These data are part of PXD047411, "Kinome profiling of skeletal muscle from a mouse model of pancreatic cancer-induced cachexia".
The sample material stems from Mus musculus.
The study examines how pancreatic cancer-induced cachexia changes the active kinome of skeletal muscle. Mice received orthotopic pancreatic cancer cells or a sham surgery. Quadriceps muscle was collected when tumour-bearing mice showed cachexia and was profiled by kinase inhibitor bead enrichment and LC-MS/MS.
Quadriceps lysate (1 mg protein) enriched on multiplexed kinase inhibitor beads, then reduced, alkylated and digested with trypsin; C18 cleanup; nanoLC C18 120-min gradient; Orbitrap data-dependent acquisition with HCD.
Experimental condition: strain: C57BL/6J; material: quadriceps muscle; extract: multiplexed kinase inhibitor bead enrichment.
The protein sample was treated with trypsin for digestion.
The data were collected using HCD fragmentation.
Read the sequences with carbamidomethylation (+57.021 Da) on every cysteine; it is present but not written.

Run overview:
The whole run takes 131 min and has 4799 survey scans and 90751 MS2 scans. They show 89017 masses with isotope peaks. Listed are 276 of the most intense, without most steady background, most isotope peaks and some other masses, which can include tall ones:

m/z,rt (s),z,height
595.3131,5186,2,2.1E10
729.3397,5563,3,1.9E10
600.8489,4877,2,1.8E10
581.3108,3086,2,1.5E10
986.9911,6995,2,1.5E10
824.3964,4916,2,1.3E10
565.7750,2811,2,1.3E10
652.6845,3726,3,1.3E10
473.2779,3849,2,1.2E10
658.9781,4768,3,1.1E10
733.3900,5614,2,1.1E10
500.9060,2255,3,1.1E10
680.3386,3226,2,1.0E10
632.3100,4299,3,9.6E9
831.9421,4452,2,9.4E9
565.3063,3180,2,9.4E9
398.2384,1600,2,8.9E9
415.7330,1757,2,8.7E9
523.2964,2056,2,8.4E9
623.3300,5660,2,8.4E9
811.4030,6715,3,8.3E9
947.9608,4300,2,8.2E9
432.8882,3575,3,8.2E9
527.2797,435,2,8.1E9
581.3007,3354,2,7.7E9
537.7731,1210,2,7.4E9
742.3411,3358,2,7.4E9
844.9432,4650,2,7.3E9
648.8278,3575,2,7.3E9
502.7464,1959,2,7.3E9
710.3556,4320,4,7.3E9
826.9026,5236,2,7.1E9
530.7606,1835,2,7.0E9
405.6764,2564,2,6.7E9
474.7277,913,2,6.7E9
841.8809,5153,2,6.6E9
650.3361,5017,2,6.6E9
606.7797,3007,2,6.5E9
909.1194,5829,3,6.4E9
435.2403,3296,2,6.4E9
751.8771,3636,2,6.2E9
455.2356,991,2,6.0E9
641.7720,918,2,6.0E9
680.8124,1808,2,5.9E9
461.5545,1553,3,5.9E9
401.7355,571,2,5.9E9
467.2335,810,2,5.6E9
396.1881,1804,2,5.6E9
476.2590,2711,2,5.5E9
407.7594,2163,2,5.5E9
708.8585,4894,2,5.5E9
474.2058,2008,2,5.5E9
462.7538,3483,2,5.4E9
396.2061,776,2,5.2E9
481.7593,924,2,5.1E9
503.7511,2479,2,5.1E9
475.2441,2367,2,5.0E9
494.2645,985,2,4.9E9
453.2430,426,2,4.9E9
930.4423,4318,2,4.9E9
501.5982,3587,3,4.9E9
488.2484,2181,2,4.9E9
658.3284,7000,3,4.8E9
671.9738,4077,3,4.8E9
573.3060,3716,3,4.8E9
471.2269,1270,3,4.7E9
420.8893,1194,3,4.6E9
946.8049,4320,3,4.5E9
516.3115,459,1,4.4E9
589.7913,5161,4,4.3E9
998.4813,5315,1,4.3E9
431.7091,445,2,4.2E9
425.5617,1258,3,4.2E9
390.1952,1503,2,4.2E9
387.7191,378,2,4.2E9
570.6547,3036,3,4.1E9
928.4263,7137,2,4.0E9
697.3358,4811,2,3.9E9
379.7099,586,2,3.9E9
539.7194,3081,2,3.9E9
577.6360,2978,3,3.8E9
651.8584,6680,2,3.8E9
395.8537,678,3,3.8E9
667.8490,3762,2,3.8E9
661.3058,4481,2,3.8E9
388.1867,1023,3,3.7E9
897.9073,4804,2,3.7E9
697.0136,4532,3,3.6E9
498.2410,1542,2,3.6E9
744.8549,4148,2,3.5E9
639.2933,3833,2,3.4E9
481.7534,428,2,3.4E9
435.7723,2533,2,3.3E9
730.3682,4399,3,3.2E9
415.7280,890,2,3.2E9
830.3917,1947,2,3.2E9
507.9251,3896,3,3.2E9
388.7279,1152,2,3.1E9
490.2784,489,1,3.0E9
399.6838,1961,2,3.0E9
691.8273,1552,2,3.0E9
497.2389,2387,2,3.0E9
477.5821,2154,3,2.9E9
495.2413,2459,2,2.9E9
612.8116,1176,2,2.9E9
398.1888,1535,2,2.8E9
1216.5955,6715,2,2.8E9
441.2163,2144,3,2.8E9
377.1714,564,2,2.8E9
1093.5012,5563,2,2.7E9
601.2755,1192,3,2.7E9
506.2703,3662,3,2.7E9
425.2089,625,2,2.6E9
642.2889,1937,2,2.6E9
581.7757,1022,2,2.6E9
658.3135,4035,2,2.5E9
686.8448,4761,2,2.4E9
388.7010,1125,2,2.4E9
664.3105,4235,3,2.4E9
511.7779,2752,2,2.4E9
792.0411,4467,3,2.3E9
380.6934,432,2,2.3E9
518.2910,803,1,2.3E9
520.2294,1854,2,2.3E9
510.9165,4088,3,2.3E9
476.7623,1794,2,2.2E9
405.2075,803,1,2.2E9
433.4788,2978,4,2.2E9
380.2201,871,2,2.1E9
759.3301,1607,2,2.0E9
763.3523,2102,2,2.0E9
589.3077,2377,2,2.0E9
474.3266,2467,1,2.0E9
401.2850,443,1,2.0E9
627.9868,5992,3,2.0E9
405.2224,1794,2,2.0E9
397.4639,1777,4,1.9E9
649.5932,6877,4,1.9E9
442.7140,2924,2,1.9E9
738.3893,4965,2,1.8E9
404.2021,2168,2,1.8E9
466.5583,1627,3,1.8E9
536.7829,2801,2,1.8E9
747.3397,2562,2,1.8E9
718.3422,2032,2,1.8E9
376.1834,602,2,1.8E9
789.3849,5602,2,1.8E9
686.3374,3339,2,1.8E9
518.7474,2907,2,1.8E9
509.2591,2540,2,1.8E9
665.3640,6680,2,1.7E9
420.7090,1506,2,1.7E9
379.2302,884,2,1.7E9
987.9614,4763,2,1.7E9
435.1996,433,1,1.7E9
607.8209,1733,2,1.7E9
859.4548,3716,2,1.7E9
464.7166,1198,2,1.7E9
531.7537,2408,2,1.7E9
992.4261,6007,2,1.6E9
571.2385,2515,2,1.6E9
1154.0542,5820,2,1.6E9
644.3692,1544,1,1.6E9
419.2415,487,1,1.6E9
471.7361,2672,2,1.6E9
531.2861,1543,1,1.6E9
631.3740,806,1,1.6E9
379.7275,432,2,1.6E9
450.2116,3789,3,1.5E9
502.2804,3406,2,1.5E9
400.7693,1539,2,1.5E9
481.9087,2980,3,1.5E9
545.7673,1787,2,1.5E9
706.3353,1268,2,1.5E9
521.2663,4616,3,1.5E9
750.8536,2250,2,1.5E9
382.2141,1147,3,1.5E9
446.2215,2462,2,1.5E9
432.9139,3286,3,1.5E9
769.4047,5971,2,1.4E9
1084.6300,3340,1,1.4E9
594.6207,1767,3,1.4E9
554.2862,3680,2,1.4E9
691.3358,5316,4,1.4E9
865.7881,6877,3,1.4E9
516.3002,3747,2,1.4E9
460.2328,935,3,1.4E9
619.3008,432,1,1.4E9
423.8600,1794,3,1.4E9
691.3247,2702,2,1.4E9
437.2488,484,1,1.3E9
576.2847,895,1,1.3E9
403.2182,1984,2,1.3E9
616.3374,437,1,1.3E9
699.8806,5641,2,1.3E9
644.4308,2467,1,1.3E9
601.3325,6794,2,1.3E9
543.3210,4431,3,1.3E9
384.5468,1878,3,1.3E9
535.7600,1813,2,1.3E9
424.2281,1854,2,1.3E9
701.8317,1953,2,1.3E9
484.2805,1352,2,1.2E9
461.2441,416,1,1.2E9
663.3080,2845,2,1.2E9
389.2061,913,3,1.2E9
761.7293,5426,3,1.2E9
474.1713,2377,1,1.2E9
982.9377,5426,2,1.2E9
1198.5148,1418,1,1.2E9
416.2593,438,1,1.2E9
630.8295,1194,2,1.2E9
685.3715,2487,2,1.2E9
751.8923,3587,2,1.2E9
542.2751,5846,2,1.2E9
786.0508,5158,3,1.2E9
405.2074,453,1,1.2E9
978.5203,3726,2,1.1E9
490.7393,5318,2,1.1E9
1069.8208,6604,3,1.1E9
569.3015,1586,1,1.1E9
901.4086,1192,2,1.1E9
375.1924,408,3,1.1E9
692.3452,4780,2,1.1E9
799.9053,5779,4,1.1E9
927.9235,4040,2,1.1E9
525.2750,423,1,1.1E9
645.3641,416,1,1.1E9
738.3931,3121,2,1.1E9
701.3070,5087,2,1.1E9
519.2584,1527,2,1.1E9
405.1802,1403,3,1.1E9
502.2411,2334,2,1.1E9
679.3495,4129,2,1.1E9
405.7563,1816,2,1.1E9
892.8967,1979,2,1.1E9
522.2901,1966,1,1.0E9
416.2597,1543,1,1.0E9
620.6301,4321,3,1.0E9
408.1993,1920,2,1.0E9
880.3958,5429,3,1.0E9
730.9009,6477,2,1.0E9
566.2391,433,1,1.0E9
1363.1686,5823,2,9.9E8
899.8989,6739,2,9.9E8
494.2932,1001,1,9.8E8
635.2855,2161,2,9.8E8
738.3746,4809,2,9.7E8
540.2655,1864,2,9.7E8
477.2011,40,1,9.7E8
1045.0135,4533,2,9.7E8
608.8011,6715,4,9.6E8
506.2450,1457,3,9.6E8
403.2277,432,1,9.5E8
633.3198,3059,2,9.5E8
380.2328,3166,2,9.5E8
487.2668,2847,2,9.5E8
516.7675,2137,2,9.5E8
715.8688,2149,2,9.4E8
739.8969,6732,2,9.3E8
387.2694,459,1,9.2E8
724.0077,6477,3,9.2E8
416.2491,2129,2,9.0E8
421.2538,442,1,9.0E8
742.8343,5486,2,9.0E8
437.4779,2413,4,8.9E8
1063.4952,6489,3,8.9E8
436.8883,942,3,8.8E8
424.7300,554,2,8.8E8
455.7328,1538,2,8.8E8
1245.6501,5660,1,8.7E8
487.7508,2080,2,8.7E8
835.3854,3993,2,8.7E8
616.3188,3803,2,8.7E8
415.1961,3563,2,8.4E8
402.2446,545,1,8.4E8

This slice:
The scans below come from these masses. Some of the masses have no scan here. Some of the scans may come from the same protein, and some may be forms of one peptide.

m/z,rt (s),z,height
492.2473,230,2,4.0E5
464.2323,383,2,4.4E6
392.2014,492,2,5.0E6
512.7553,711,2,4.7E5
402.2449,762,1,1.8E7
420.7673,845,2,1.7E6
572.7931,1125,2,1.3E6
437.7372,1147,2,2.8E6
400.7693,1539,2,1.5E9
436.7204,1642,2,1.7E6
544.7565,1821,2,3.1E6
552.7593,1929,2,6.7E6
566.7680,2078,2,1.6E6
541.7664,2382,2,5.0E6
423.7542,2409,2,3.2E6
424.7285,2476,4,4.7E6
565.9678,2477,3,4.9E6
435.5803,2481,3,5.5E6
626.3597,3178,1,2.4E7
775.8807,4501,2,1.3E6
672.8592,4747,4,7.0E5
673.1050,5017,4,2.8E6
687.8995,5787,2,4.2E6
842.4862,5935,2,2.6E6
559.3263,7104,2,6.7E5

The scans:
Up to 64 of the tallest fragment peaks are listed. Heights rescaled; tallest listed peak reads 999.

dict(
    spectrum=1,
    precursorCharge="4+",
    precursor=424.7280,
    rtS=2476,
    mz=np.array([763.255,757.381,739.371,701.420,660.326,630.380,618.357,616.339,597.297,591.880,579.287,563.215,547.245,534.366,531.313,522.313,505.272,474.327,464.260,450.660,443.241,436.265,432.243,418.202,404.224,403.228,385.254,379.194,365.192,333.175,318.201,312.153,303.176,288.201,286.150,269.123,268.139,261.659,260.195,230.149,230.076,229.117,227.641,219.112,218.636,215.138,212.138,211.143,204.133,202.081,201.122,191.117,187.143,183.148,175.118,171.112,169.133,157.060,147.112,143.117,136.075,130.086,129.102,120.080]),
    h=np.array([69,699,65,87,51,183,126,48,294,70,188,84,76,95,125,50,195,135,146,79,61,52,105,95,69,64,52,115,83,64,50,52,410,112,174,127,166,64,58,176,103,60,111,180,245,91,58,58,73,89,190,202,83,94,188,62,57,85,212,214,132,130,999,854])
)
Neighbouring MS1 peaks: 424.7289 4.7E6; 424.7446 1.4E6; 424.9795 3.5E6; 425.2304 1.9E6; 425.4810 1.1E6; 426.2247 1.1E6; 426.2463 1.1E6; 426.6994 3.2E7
Annotation: {"175.118": "y1", "268.139": "b2-H2O", "269.123": "b2-NH3", "286.150": "b2", "303.176": "y2", "312.153": "int PVD", "365.192": "b3-H2O", "379.194": "y6++", "418.202": "y3", "443.241": "y7++", "464.260": "b4-H2O", "547.245": "y4", "579.287": "b5-H2O", "597.297": "b5", "660.326": "y5", "739.371": "y6-H2O", "757.381": "y6"}
Rank 1: ERPVDITKPLEDQR
Match confidence: high, 99%

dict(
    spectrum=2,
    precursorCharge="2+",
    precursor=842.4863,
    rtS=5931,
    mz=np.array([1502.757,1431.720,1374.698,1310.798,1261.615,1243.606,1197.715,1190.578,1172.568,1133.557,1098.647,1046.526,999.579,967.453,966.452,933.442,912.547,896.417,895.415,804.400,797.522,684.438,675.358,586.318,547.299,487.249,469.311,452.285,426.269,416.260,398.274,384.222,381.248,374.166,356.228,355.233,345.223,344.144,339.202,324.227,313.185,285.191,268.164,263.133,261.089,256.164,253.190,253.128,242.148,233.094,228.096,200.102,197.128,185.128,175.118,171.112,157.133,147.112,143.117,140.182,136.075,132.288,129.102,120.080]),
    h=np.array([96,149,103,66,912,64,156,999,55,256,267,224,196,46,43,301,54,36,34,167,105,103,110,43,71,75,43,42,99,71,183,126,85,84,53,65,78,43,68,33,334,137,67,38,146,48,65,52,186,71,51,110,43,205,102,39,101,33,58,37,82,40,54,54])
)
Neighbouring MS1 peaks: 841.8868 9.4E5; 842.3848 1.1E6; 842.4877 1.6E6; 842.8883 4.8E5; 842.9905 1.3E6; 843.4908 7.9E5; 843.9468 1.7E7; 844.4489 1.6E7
Annotation: {"175.118": "y1", "228.096": "b3-H2O", "374.166": "b4", "487.249": "b5", "586.318": "b6", "684.438": "y6", "797.522": "y7", "912.547": "y8", "999.579": "y9", "1098.647": "y10", "1197.715": "y11", "1310.798": "y12"}
Rank 1: SSAQLVVSDIPVVLTR
Match confidence: high, 99%

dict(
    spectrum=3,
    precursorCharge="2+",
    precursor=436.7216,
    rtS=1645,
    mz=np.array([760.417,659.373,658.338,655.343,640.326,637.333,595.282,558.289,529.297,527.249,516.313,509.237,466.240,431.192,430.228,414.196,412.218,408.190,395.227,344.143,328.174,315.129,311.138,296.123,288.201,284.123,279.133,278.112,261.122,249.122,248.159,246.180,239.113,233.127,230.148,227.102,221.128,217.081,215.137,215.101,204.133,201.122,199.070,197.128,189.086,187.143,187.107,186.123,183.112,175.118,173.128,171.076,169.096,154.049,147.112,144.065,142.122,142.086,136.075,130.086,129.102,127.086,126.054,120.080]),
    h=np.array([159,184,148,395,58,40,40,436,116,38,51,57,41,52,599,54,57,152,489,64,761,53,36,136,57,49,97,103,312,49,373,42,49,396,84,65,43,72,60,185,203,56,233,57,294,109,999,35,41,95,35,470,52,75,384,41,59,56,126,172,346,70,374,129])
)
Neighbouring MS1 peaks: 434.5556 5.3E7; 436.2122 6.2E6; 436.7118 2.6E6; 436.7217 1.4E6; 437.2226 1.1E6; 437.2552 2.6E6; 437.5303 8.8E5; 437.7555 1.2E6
Annotation: {"129.102": "y1-H2O", "130.086": "y1-NH3", "147.112": "y1", "186.123": "y2-H2O", "187.107": "a2", "204.133": "y2", "215.101": "b2", "284.123": "int PEG", "344.143": "b3", "412.218": "y4-H2O", "430.228": "y4", "529.297": "y5", "640.326": "y6-H2O", "658.338": "y6"}
Rank 1: DVEVPEGK
Match confidence: high, 98%

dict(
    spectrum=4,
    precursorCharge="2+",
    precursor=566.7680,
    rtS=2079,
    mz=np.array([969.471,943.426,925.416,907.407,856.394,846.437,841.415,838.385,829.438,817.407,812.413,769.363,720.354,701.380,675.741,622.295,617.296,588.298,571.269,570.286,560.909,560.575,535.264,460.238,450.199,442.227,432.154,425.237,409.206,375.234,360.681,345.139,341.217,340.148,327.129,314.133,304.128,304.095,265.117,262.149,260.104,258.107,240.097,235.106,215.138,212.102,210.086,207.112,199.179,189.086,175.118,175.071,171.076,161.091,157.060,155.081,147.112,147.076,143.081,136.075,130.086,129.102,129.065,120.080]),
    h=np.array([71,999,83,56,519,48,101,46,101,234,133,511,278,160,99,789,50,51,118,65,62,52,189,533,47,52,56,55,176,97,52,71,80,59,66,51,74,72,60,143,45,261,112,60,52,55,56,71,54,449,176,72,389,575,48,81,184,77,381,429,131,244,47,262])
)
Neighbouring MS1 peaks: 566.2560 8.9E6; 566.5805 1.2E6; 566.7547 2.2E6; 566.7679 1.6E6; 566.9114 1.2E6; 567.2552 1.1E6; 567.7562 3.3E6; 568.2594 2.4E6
Annotation: {"129.102": "y1-H2O", "130.086": "y1-NH3", "147.112": "y1", "304.095": "b3", "432.154": "b4", "442.227": "y4-H2O", "460.238": "y4", "570.286": "y5-H2O", "571.269": "y5-NH3", "588.298": "y5", "701.380": "y6", "812.413": "y7-NH3", "829.438": "y7"}
Rank 1: DGMQLQPSEK
Match confidence: high, 99%
Probable co-eluting peptide: STSSFSCLSR/2 at m/z 566.26, with y1 175.118, b2 189.086, y2 262.149, y3 375.234, y4 535.264, y5 622.295, y6 769.363, y7 856.394, y8 943.426

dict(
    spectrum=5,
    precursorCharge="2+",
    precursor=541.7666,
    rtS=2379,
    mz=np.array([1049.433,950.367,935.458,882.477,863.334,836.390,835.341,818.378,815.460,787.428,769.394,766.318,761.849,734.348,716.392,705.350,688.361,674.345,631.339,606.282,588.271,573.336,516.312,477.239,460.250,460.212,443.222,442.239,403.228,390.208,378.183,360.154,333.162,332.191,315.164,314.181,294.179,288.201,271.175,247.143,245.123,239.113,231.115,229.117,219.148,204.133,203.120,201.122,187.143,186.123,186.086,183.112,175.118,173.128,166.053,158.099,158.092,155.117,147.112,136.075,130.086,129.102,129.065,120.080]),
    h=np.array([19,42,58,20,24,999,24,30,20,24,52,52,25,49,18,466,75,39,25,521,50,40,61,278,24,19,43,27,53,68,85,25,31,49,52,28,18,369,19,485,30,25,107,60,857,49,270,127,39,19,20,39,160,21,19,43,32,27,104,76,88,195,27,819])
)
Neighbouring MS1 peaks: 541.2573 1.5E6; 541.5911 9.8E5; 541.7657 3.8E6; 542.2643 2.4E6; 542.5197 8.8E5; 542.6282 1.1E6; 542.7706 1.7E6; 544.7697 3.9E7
Annotation: {"120.080": "F immonium", "129.065": "int GA", "158.092": "y1-NH3", "175.118": "y1", "201.122": "int VE-CO", "203.120": "int VM-CO", "219.148": "a2", "229.117": "int VE", "231.115": "int VM", "245.123": "y2-NH3", "247.143": "b2", "360.154": "int MVE", "378.183": "b3", "390.208": "y4", "460.212": "y5-NH3", "477.239": "y5", "588.271": "y6-H2O", "606.282": "y6", "705.350": "y7", "818.378": "y8-H2O", "836.390": "y8", "935.458": "y9"}
Rank 1: FVMVESGASR
Match confidence: high, 99%

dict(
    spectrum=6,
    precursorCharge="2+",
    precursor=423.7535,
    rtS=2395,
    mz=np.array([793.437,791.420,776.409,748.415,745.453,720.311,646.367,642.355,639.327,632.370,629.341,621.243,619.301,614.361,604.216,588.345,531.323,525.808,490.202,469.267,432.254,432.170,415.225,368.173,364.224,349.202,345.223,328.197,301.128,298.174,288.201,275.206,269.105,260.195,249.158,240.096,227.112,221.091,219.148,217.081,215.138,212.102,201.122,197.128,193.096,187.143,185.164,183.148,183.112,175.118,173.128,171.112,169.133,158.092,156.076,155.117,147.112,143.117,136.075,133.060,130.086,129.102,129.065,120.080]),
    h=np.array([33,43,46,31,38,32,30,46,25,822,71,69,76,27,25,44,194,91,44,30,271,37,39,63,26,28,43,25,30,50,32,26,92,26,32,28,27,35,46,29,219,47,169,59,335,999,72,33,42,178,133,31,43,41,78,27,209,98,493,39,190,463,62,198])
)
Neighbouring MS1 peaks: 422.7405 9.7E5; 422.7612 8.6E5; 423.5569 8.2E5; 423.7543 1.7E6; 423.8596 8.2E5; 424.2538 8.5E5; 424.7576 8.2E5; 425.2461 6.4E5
Annotation: {"143.117": "int GL-CO", "158.092": "y1-NH3", "171.112": "int GL", "173.128": "int TV-CO", "175.118": "y1", "183.112": "int TV-H2O", "187.143": "a2", "197.128": "b2-H2O", "201.122": "int TV", "215.138": "b2", "288.201": "y2", "298.174": "b3-H2O", "328.197": "y3-NH3", "345.223": "y3", "364.224": "y7-H2O++", "415.225": "y4-NH3", "432.254": "y4", "531.323": "y5", "614.361": "y6-H2O", "632.370": "y6", "745.453": "y7"}
Rank 1: TLTVSGLR
Match confidence: high, 99%

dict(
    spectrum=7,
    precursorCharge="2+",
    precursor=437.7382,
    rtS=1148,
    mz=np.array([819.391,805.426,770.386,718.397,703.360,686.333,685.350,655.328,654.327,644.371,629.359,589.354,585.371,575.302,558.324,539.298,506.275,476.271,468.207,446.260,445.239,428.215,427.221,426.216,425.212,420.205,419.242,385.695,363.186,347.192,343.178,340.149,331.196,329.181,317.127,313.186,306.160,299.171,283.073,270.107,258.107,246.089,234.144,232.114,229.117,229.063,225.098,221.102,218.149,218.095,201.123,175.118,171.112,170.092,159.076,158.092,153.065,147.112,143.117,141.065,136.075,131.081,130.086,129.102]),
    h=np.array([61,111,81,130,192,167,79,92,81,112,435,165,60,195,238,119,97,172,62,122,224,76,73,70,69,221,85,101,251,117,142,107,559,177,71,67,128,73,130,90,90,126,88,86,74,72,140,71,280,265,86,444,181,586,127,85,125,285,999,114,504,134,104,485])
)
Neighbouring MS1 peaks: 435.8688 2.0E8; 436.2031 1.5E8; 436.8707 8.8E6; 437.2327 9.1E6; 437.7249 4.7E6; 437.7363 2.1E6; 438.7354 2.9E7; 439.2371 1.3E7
Annotation: {"129.102": "y1-H2O", "130.086": "y1-NH3", "143.117": "a2", "147.112": "y1", "171.112": "b2", "201.123": "y2-NH3", "218.149": "y2", "299.171": "b3", "329.181": "y3-H2O", "343.178": "y6-H2O++", "347.192": "y3", "428.215": "b4", "446.260": "y4", "575.302": "y5", "685.350": "y6-H2O", "686.333": "y6-NH3", "703.360": "y6"}
Rank 1: GLQEVEAK picked at isotope +1
Match confidence: high, 99%

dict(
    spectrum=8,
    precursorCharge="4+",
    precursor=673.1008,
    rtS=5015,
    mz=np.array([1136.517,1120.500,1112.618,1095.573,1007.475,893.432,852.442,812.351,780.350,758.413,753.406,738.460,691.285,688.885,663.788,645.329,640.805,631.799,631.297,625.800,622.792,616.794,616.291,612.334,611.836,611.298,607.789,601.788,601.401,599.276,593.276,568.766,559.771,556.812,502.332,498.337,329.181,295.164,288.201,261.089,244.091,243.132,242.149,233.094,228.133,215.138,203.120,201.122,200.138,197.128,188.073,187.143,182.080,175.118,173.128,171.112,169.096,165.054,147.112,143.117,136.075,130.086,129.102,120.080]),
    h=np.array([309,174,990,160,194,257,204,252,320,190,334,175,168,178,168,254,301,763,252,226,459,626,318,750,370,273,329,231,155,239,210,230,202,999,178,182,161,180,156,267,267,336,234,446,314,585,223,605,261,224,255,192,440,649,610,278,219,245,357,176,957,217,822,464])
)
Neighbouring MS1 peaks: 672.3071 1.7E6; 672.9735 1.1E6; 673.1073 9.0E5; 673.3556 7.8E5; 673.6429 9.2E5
Annotation: {"136.075": "Y immonium", "171.112": "a2", "175.118": "y1", "288.201": "y2", "329.181": "int TVQ", "502.332": "y4", "556.812": "y10++", "568.766": "b10++", "601.401": "y5", "611.836": "y11-H2O++", "612.334": "y11-NH3++", "616.794": "b11-NH3++", "738.460": "y6", "780.350": "b7", "893.432": "b8", "1007.475": "b9", "1112.618": "y10", "1136.517": "b10"}
Rank 1: TPLHSN(deam)ELNEITVQPGGYHVLTLR
Match confidence: medium, 70%

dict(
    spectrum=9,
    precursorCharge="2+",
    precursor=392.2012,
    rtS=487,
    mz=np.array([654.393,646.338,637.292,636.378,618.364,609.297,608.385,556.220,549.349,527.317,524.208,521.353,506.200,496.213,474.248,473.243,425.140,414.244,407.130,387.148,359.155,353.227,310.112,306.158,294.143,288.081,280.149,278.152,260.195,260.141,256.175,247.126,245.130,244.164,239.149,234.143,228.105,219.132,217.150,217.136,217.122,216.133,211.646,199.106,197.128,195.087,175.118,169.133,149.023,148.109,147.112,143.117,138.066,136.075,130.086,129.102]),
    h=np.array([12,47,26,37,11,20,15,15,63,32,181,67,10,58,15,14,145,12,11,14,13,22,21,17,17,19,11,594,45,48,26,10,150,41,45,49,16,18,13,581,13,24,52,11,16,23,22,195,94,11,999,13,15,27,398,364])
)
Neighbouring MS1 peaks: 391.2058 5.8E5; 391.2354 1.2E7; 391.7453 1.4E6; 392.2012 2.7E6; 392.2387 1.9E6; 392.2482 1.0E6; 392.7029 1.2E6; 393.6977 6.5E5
Annotation: {"129.102": "y1-H2O", "130.086": "y1-NH3", "147.112": "y1", "195.087": "b2", "260.195": "y2", "288.081": "int GDD", "310.112": "b3", "387.148": "int GDDV", "407.130": "b4-H2O", "425.140": "b4", "496.213": "a5", "506.200": "b5-H2O", "524.208": "b5", "609.297": "a6", "637.292": "b6", "646.338": "y6"}
Rank 1: HGDDVLK
Match confidence: high, 99%

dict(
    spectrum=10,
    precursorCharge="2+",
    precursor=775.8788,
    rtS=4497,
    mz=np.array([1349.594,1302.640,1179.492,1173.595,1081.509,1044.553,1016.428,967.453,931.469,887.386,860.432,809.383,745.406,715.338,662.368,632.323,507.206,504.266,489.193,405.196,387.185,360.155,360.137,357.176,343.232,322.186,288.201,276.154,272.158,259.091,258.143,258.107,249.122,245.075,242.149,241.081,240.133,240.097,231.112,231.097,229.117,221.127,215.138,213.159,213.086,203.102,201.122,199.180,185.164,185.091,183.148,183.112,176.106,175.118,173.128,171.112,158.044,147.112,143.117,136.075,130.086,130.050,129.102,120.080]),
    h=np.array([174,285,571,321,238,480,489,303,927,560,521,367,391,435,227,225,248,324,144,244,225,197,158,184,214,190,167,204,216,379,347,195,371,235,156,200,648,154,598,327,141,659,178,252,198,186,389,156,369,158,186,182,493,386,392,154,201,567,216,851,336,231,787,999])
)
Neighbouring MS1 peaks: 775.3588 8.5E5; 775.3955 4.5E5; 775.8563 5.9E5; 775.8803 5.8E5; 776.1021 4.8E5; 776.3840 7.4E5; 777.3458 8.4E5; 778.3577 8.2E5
Annotation: {"120.080": "F immonium", "129.102": "y1-H2O", "130.086": "y1-NH3", "147.112": "y1", "201.122": "int DL-CO", "203.102": "int TE-CO", "213.086": "int TE-H2O", "221.127": "a2", "229.117": "int DL", "231.097": "int TE", "231.112": "b2-H2O", "241.081": "int EE-H2O", "242.149": "int LQ", "249.122": "b2", "258.143": "y2-H2O", "259.091": "int EE", "276.154": "y2", "357.176": "int DLQ", "360.137": "int TEE", "360.155": "b3-H2O", "387.185": "y3-H2O", "405.196": "y3", "489.193": "b4-H2O", "504.266": "y4", "507.206": "b4", "632.323": "y5", "745.406": "y6", "860.432": "y7", "931.469": "y8", "1044.553": "y9", "1173.595": "y10", "1302.640": "y11"}
Rank 1: FTEELADLQVEEK
Match confidence: high, 99%

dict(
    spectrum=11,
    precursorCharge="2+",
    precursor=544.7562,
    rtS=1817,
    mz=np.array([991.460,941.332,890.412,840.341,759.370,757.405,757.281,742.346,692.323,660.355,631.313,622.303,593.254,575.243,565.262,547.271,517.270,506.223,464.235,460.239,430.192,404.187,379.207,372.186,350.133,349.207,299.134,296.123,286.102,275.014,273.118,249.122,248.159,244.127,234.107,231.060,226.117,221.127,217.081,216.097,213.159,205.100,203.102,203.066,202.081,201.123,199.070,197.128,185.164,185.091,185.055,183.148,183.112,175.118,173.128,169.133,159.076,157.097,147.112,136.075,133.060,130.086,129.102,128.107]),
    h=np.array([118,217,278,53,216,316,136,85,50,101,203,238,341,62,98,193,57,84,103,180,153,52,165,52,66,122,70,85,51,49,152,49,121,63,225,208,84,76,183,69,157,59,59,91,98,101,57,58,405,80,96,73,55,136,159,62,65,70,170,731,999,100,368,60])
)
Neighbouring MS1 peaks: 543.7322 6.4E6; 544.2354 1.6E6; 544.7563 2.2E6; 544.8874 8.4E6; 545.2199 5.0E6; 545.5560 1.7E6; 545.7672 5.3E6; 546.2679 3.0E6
Annotation: {"129.102": "y1-H2O", "130.086": "y1-NH3", "147.112": "y1", "203.066": "a2", "231.060": "b2", "379.207": "y7++", "460.239": "y4", "547.271": "y5", "660.355": "y6", "757.405": "y7"}
Rank 1: DDTPLSPSEK
Match confidence: high, 99%

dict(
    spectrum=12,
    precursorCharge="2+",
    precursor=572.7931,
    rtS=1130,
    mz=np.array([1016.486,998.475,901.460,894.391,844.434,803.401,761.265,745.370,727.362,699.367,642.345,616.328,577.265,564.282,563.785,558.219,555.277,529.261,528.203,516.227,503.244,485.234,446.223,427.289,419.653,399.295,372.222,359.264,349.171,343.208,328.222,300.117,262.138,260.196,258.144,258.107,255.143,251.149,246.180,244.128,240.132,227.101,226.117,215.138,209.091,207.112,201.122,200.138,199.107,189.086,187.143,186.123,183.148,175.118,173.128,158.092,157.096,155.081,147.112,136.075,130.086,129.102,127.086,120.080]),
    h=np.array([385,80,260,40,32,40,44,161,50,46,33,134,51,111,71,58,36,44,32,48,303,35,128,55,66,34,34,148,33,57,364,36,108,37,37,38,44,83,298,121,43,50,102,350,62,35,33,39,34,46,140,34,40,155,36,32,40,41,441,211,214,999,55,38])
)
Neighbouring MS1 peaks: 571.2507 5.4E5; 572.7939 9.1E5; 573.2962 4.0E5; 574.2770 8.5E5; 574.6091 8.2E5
Annotation: {"127.086": "int GP-CO", "129.102": "y1-H2O", "130.086": "y1-NH3", "147.112": "y1", "155.081": "int GP", "157.096": "int GV", "226.117": "b2-H2O", "227.101": "b2-NH3", "244.128": "b2", "262.138": "y2", "300.117": "int PSD", "349.171": "y3", "446.223": "y4", "485.234": "y5-H2O", "503.244": "y5", "529.261": "b5", "563.785": "precursor-H2O++", "564.282": "precursor-NH3++", "616.328": "y6", "642.345": "b6", "699.367": "b7", "727.362": "y7-H2O", "745.370": "y7", "844.434": "y8", "901.460": "y9", "998.475": "b10", "1016.486": "y10"}
Rank 1: KDGVELGPSDK
Match confidence: high, 99%

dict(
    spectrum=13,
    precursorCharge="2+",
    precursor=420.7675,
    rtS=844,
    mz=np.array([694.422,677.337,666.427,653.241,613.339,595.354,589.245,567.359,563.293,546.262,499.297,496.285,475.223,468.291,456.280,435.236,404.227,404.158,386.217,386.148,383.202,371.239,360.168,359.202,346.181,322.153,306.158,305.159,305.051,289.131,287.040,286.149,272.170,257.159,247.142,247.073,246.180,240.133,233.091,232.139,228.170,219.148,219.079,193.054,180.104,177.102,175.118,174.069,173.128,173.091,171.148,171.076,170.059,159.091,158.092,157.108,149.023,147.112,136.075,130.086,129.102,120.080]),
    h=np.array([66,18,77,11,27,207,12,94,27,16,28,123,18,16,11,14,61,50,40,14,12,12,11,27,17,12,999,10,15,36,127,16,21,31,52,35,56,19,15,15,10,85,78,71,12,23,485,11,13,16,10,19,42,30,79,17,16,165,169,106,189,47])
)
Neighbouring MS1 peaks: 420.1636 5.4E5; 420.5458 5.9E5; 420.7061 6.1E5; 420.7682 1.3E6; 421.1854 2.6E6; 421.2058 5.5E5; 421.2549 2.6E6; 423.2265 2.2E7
Annotation: {"129.102": "y1-H2O", "130.086": "y1-NH3", "147.112": "y1", "228.170": "y2-H2O", "240.133": "b4-NH3++", "246.180": "y2", "286.149": "b2", "383.202": "b3", "468.291": "a4", "496.285": "b4", "567.359": "a5", "595.354": "b5", "666.427": "a6", "694.422": "b6"}
Rank 1: REPLVVK
Match confidence: fairly high, 95%

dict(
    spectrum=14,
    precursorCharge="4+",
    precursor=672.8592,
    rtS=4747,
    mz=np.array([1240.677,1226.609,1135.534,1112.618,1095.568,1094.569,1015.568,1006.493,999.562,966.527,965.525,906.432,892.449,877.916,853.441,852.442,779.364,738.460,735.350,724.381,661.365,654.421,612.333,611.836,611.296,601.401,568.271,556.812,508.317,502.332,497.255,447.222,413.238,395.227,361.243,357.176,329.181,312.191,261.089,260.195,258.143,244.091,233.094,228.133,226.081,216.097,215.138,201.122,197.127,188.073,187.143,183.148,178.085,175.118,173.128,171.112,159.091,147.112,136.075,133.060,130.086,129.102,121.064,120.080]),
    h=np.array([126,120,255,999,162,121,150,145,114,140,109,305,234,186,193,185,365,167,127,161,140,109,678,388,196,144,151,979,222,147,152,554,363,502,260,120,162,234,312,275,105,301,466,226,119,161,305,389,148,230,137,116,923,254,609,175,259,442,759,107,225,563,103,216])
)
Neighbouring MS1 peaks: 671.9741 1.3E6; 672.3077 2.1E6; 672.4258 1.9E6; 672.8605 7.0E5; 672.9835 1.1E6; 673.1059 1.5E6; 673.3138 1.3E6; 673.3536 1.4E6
Annotation: {"136.075": "Y immonium", "171.112": "a2", "175.118": "y1", "312.191": "b3", "329.181": "int TVQ", "357.176": "int NEL", "502.332": "y4", "556.812": "y10++", "568.271": "b10++", "601.401": "y5", "611.836": "y11-H2O++", "612.333": "y11-NH3++", "661.365": "y12-H2O++", "738.460": "y6", "779.364": "b7", "892.449": "b8", "1006.493": "b9", "1015.568": "y9", "1112.618": "y10", "1135.534": "b10", "1240.677": "y11"}
Rank 1: TPLHSNELNEITVQPGGYHVLTLR
Match confidence: high, 99%
Probable co-eluting peptide: MEGDLNEMEIQLNHANR/3 at m/z 671.97, with b2 261.089, y4 497.255, y5 611.296, y6 724.381, y7 852.442, y8 965.525, y9 1094.569

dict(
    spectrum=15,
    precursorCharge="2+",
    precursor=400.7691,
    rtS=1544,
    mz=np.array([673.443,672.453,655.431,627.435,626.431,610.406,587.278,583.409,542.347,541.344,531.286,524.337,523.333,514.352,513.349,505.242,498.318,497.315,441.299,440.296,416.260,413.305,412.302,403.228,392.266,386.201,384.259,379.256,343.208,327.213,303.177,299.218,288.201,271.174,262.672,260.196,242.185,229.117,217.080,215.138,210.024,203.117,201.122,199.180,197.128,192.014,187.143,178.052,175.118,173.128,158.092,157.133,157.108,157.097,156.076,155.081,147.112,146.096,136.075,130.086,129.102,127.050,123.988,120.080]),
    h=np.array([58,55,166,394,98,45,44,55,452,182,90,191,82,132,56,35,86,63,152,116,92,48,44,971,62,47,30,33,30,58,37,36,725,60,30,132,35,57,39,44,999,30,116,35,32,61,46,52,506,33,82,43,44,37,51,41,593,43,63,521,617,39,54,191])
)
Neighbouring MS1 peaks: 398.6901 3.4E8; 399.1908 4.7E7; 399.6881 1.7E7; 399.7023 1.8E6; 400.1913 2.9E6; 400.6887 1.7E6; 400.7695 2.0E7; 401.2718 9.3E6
Annotation: {"158.092": "y1-NH3", "175.118": "y1", "271.174": "y2-NH3", "288.201": "y2", "384.259": "y3-NH3", "392.266": "precursor-NH3++", "513.349": "b5", "583.409": "y5-H2O", "626.431": "b6", "655.431": "y6-NH3", "672.453": "y6"}
Rank 1: KASLIIR
Match confidence: low, 40%
Runners-up: RGILTLK - very low, 10%
Another sequence also explains some of the peaks.

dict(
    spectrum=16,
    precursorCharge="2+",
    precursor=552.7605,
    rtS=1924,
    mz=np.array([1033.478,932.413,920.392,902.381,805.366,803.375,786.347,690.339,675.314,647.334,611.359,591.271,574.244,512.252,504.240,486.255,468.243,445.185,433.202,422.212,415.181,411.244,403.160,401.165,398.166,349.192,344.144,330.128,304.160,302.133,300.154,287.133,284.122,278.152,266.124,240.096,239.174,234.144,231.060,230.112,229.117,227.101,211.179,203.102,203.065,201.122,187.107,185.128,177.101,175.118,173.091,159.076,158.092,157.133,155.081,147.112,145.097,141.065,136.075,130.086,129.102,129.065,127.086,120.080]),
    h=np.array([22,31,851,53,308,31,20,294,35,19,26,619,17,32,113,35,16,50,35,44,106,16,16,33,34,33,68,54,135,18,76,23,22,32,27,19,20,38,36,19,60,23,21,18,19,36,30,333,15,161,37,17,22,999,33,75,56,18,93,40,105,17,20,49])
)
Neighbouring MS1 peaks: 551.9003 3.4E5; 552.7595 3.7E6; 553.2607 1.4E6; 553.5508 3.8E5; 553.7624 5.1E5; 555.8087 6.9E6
Annotation: {"141.065": "int SA-H2O", "157.133": "a2", "158.092": "y1-NH3", "159.076": "int SA", "175.118": "y1", "185.128": "b2", "187.107": "int VS", "201.122": "int LD-CO", "203.065": "int DD-CO", "229.117": "int LD", "231.060": "int DD", "287.133": "y2-NH3", "300.154": "b3", "304.160": "y2", "330.128": "int DDV", "344.144": "int LDD", "415.181": "b4", "433.202": "y3", "504.240": "y4", "574.244": "y5-NH3", "591.271": "y5", "690.339": "y6", "805.366": "y7", "902.381": "y8-H2O", "920.392": "y8", "1033.478": "y9"}
Rank 1: ALDDVSAEER
Match confidence: high, 99%
Probable co-eluting peptide: ATEQYYAMK/2 at m/z 552.75, with y1 147.112, b2 173.091, y2 278.152, b3 302.133, y3 349.192, y4 512.252, y5 675.314, y6 803.375, y7 932.413

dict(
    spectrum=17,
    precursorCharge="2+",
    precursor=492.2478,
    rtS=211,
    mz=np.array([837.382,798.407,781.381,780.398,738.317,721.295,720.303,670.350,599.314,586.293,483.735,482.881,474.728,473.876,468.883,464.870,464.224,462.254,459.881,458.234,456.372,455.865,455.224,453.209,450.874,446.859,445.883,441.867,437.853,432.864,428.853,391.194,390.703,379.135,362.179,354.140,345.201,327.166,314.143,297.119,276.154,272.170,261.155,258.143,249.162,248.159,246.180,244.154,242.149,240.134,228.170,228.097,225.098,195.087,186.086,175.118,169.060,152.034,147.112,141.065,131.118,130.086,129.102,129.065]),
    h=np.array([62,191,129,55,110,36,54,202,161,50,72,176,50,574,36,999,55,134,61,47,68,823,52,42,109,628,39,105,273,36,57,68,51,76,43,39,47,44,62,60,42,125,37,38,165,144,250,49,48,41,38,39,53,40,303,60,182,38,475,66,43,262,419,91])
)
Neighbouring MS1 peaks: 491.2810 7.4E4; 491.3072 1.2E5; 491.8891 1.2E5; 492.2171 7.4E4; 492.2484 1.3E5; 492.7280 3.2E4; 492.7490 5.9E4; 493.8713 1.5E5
Annotation: {"129.102": "y1-H2O", "130.086": "y1-NH3", "147.112": "y1", "169.060": "b2-NH3", "186.086": "b2", "228.170": "y2-H2O", "246.180": "y2", "297.119": "b3-NH3", "314.143": "b3", "327.166": "y6-NH3++", "354.140": "int HSE", "390.703": "y7-H2O++", "391.194": "y7-NH3++", "453.209": "int HSEV", "455.224": "y8-NH3++", "462.254": "y4", "483.735": "precursor-NH3++", "599.314": "y5", "670.350": "y6", "720.303": "b7-H2O", "721.295": "b7-NH3", "738.317": "b7", "780.398": "y7-H2O", "781.381": "y7-NH3", "798.407": "y7", "837.382": "b8"}
Rank 1: GQQAHSEVK
Match confidence: high, 99%

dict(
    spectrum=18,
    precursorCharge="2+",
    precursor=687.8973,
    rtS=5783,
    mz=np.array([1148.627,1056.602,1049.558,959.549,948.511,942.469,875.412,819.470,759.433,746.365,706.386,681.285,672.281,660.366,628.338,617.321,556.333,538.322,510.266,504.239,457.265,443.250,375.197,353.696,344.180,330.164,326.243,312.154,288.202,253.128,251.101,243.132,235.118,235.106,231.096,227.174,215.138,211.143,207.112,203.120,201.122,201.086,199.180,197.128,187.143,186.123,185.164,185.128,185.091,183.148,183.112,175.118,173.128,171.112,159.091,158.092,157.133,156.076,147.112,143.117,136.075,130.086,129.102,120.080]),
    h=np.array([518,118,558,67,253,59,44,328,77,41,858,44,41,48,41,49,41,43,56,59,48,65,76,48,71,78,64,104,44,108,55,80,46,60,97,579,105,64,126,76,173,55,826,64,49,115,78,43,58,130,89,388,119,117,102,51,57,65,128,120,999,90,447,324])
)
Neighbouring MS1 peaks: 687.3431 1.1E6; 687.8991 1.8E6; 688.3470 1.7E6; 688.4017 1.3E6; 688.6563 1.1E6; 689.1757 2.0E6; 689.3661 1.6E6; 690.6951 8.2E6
Annotation: {"120.080": "F immonium", "158.092": "y1-NH3", "173.128": "int VT-CO", "175.118": "y1", "183.112": "int VT-H2O", "183.148": "int LP-CO", "197.128": "int PV", "199.180": "a2", "201.122": "int VT", "207.112": "int SF-CO", "211.143": "int LP", "215.138": "int EL-CO", "227.174": "b2", "231.096": "int TE", "235.106": "int SF", "243.132": "int EL", "312.154": "int VTE-H2O", "326.243": "b3", "330.164": "int VTE", "344.180": "int TEL", "353.696": "y6++", "443.250": "int IVTE", "510.266": "y4", "538.322": "b5-H2O", "556.333": "b5", "706.386": "y6", "819.470": "y7", "948.511": "y8", "1049.558": "y9", "1148.627": "y10"}
Rank 1: LIVTELPVSFTR
Match confidence: high, 99%

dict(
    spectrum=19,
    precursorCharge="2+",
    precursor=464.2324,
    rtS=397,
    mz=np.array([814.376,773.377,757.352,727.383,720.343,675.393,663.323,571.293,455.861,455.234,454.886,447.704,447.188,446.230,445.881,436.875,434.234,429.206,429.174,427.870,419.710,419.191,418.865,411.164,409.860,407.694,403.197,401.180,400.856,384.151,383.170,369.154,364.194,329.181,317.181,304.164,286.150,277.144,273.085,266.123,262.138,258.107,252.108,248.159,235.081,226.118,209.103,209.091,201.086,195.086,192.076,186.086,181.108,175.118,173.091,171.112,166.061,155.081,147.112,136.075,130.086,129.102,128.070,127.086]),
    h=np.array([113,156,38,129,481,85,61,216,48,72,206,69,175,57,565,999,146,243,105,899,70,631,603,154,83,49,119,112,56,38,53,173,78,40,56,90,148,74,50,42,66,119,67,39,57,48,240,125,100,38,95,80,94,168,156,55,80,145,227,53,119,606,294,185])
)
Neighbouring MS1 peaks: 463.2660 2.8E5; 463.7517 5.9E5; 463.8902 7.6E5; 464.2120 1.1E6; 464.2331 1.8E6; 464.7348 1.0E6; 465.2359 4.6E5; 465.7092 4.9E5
Annotation: {"173.091": "a2", "175.118": "y1", "201.086": "b2", "258.107": "b3", "277.144": "y5-H2O++", "286.150": "y5++", "364.194": "y7++", "419.710": "y8-H2O++", "434.234": "y4", "455.234": "precursor-H2O++", "571.293": "y5", "727.383": "y7"}
Rank 1: AEGVHTSAR
Match confidence: fairly high, 90%

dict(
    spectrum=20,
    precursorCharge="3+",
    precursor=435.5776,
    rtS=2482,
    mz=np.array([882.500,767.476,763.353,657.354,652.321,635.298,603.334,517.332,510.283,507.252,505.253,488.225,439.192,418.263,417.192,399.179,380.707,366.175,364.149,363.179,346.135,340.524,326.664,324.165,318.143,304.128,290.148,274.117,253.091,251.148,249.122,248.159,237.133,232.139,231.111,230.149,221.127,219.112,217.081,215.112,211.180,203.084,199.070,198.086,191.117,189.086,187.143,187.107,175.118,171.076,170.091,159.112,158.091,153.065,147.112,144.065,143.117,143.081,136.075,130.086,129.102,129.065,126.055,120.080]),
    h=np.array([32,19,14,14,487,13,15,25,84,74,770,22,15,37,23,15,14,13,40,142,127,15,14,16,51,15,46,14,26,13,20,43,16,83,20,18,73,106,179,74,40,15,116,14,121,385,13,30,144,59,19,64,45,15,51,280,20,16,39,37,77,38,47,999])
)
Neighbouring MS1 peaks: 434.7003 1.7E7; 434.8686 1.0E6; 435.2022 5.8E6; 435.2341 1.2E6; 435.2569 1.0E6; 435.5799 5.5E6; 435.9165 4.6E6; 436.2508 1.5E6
Annotation: {"129.102": "y1-H2O", "130.086": "y1-NH3", "147.112": "y1", "159.112": "a2", "187.107": "b2", "230.149": "y2-H2O", "248.159": "y2", "340.524": "y9+++", "418.263": "y4", "510.283": "y9++", "517.332": "y5", "603.334": "y11++", "767.476": "y7", "882.500": "y8"}
Rank 1: VSVHDLHVGITK
Match confidence: fairly high, 90%

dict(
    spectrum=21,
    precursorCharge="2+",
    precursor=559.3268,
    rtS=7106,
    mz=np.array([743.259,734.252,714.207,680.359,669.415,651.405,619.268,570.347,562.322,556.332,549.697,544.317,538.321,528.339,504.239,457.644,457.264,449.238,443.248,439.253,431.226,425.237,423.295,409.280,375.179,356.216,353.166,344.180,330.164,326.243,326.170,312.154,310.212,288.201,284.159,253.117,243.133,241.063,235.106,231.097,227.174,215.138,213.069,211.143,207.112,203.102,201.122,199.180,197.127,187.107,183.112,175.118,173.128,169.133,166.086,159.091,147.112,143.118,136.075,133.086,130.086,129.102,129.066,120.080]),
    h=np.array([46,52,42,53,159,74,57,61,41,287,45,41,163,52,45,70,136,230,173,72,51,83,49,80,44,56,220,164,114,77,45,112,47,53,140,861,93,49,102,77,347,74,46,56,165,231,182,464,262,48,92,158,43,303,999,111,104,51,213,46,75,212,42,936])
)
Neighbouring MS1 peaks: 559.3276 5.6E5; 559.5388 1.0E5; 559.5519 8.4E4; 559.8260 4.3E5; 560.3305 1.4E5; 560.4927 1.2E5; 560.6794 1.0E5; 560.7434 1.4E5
Against scan 18, the neutral mass is about 257.14 Da lighter. The peaks in common include scan 18's b2, b3 and b5. Moved by the same mass: that scan's y6 to 449.238 (y4 here), y7 to 562.322 (y5 here).
Annotation: {"120.080": "F immonium", "166.086": "y1", "169.133": "int PV-CO", "173.128": "int VT-CO", "183.112": "int VT-H2O", "187.107": "int VS", "197.127": "int PV", "199.180": "a2", "201.122": "int VT", "203.102": "int TE-CO", "211.143": "int LP", "215.138": "int EL-CO", "227.174": "b2", "231.097": "int TE", "235.106": "y2-H2O", "243.133": "int EL", "253.117": "y2", "284.159": "int PVS", "310.212": "int LPV", "312.154": "int VTE-H2O", "326.170": "int TEL-H2O", "326.243": "b3", "330.164": "int VTE", "344.180": "int TEL", "409.280": "b4-H2O", "431.226": "y4-H2O", "439.253": "int ELPV", "443.248": "int IVTE", "449.238": "y4", "528.339": "a5", "538.321": "b5-H2O", "556.332": "b5", "562.322": "y5", "651.405": "b6-H2O", "669.415": "b6"}
Rank 1: LIVTELPVSF
Match confidence: high, 99%

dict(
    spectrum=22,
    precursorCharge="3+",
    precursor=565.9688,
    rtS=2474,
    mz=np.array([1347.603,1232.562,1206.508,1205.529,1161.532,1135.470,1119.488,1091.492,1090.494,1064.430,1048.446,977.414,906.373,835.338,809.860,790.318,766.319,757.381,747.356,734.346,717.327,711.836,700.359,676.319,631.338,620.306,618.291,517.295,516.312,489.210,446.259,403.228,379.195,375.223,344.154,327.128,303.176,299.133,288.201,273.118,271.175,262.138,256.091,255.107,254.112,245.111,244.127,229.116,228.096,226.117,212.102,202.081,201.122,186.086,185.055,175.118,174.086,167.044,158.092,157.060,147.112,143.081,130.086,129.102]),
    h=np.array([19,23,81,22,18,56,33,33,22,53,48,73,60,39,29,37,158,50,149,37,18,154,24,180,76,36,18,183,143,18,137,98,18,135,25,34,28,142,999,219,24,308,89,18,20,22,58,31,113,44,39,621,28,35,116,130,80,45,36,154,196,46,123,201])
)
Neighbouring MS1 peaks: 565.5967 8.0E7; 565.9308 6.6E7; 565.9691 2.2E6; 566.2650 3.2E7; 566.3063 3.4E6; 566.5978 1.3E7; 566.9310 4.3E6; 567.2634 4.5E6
The same neutral mass as scan 1, in a different charge state and at about the same time. Shared peaks include that scan's y1, y2, y6 and y6++.
Annotation: {"158.092": "y1-NH3", "175.118": "y1", "303.176": "y2", "379.195": "y6++", "631.338": "b11-NH3++", "757.381": "y6"}
Rank 1: ERPVDITKPLEDQR
Match confidence: low, 60%

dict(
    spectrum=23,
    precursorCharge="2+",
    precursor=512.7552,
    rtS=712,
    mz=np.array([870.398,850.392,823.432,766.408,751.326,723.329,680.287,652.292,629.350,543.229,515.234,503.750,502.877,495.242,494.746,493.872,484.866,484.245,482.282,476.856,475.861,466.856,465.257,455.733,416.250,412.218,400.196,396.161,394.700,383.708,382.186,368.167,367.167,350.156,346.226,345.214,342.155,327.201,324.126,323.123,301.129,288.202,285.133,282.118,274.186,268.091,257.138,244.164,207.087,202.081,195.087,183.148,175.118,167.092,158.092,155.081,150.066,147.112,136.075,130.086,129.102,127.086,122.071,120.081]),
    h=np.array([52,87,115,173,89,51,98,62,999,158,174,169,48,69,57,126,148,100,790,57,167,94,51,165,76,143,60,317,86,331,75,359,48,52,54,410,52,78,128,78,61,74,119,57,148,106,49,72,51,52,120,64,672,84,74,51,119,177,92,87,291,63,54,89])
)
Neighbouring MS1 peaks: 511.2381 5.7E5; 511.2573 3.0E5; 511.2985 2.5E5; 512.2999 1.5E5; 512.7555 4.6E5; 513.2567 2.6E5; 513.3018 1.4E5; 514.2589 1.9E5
Annotation: {"120.081": "F immonium", "158.092": "y1-NH3", "167.092": "int GH-CO", "175.118": "y1", "195.087": "int GH", "202.081": "b3", "257.138": "int HF-CO", "274.186": "y2", "282.118": "int SGH", "285.133": "int HF", "342.155": "int GHF", "368.167": "a5", "383.708": "y6++", "396.161": "b5", "412.218": "y7++", "455.733": "y8++", "465.257": "y4-NH3", "482.282": "y4", "484.245": "y9++", "503.750": "precursor-H2O++", "515.234": "a6", "543.229": "b6", "629.350": "y5", "652.292": "a7", "680.287": "b7", "723.329": "a8", "751.326": "b8", "766.408": "y6", "823.432": "y7", "850.392": "b9"}
Rank 1: GGSGHFHAVR
Match confidence: high, 99%

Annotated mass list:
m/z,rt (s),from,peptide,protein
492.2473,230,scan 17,GQQAHSEVK,Obscn
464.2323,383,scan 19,AEGVHTSAR,Obscn
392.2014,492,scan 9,HGDDVLK,Obscn
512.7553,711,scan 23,GGSGHFHAVR,Obscn
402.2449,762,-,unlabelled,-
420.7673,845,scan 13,REPLVVK,Obscn
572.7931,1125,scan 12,KDGVELGPSDK,Obscn
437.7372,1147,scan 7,GLQEVEAK picked at isotope +1,Obscn
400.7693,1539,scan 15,KASLIIR (only a guess),"Obscn, if the peptide is right"
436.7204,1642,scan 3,DVEVPEGK,Obscn
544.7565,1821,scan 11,DDTPLSPSEK,Obscn
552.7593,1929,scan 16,ALDDVSAEER,Obscn
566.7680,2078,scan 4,DGMQLQPSEK,Obscn
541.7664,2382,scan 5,FVMVESGASR,Obscn
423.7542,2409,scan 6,TLTVSGLR,Obscn (or a close relative)
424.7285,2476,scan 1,ERPVDITKPLEDQR,Obscn
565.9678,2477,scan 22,ERPVDITKPLEDQR (uncertain),"Obscn, if the peptide is right"
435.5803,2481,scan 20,VSVHDLHVGITK,Obscn
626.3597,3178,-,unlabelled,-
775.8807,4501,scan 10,FTEELADLQVEEK,Obscn
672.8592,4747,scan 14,TPLHSNELNEITVQPGGYHVLTLR,Obscn
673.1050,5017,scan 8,TPLHSN(deam)ELNEITVQPGGYHVLTLR (uncertain),"Obscn, if the peptide is right"
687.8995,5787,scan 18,LIVTELPVSFTR,Obscn
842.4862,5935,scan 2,SSAQLVVSDIPVVLTR,Obscn
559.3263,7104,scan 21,LIVTELPVSF,Obscn

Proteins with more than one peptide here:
- Scans 1, 2, 3, 4, 5, 6, 7, 9, 10, 11, 12, 13, 14, 16, 17, 18, 19, 20, 21 and 23: 20 peptides of Obscurin (Obscn, A2AAJ9). These scans cover residues 866-874, 2158-2164, 2297-2304, 2367-2386, 2515-2522, 2583-2603, 2890-2905, 2936-2945, 3084-3093, 3113-3123, 3161-3172, 3210-3219, 3256-3269, 3350-3362, 3475-3498, 3625-3632 and 3651-3657 of its 8886 residues. 1 of the peptides could also come from a close relative. Scans 8, 15 and 22 may belong here too.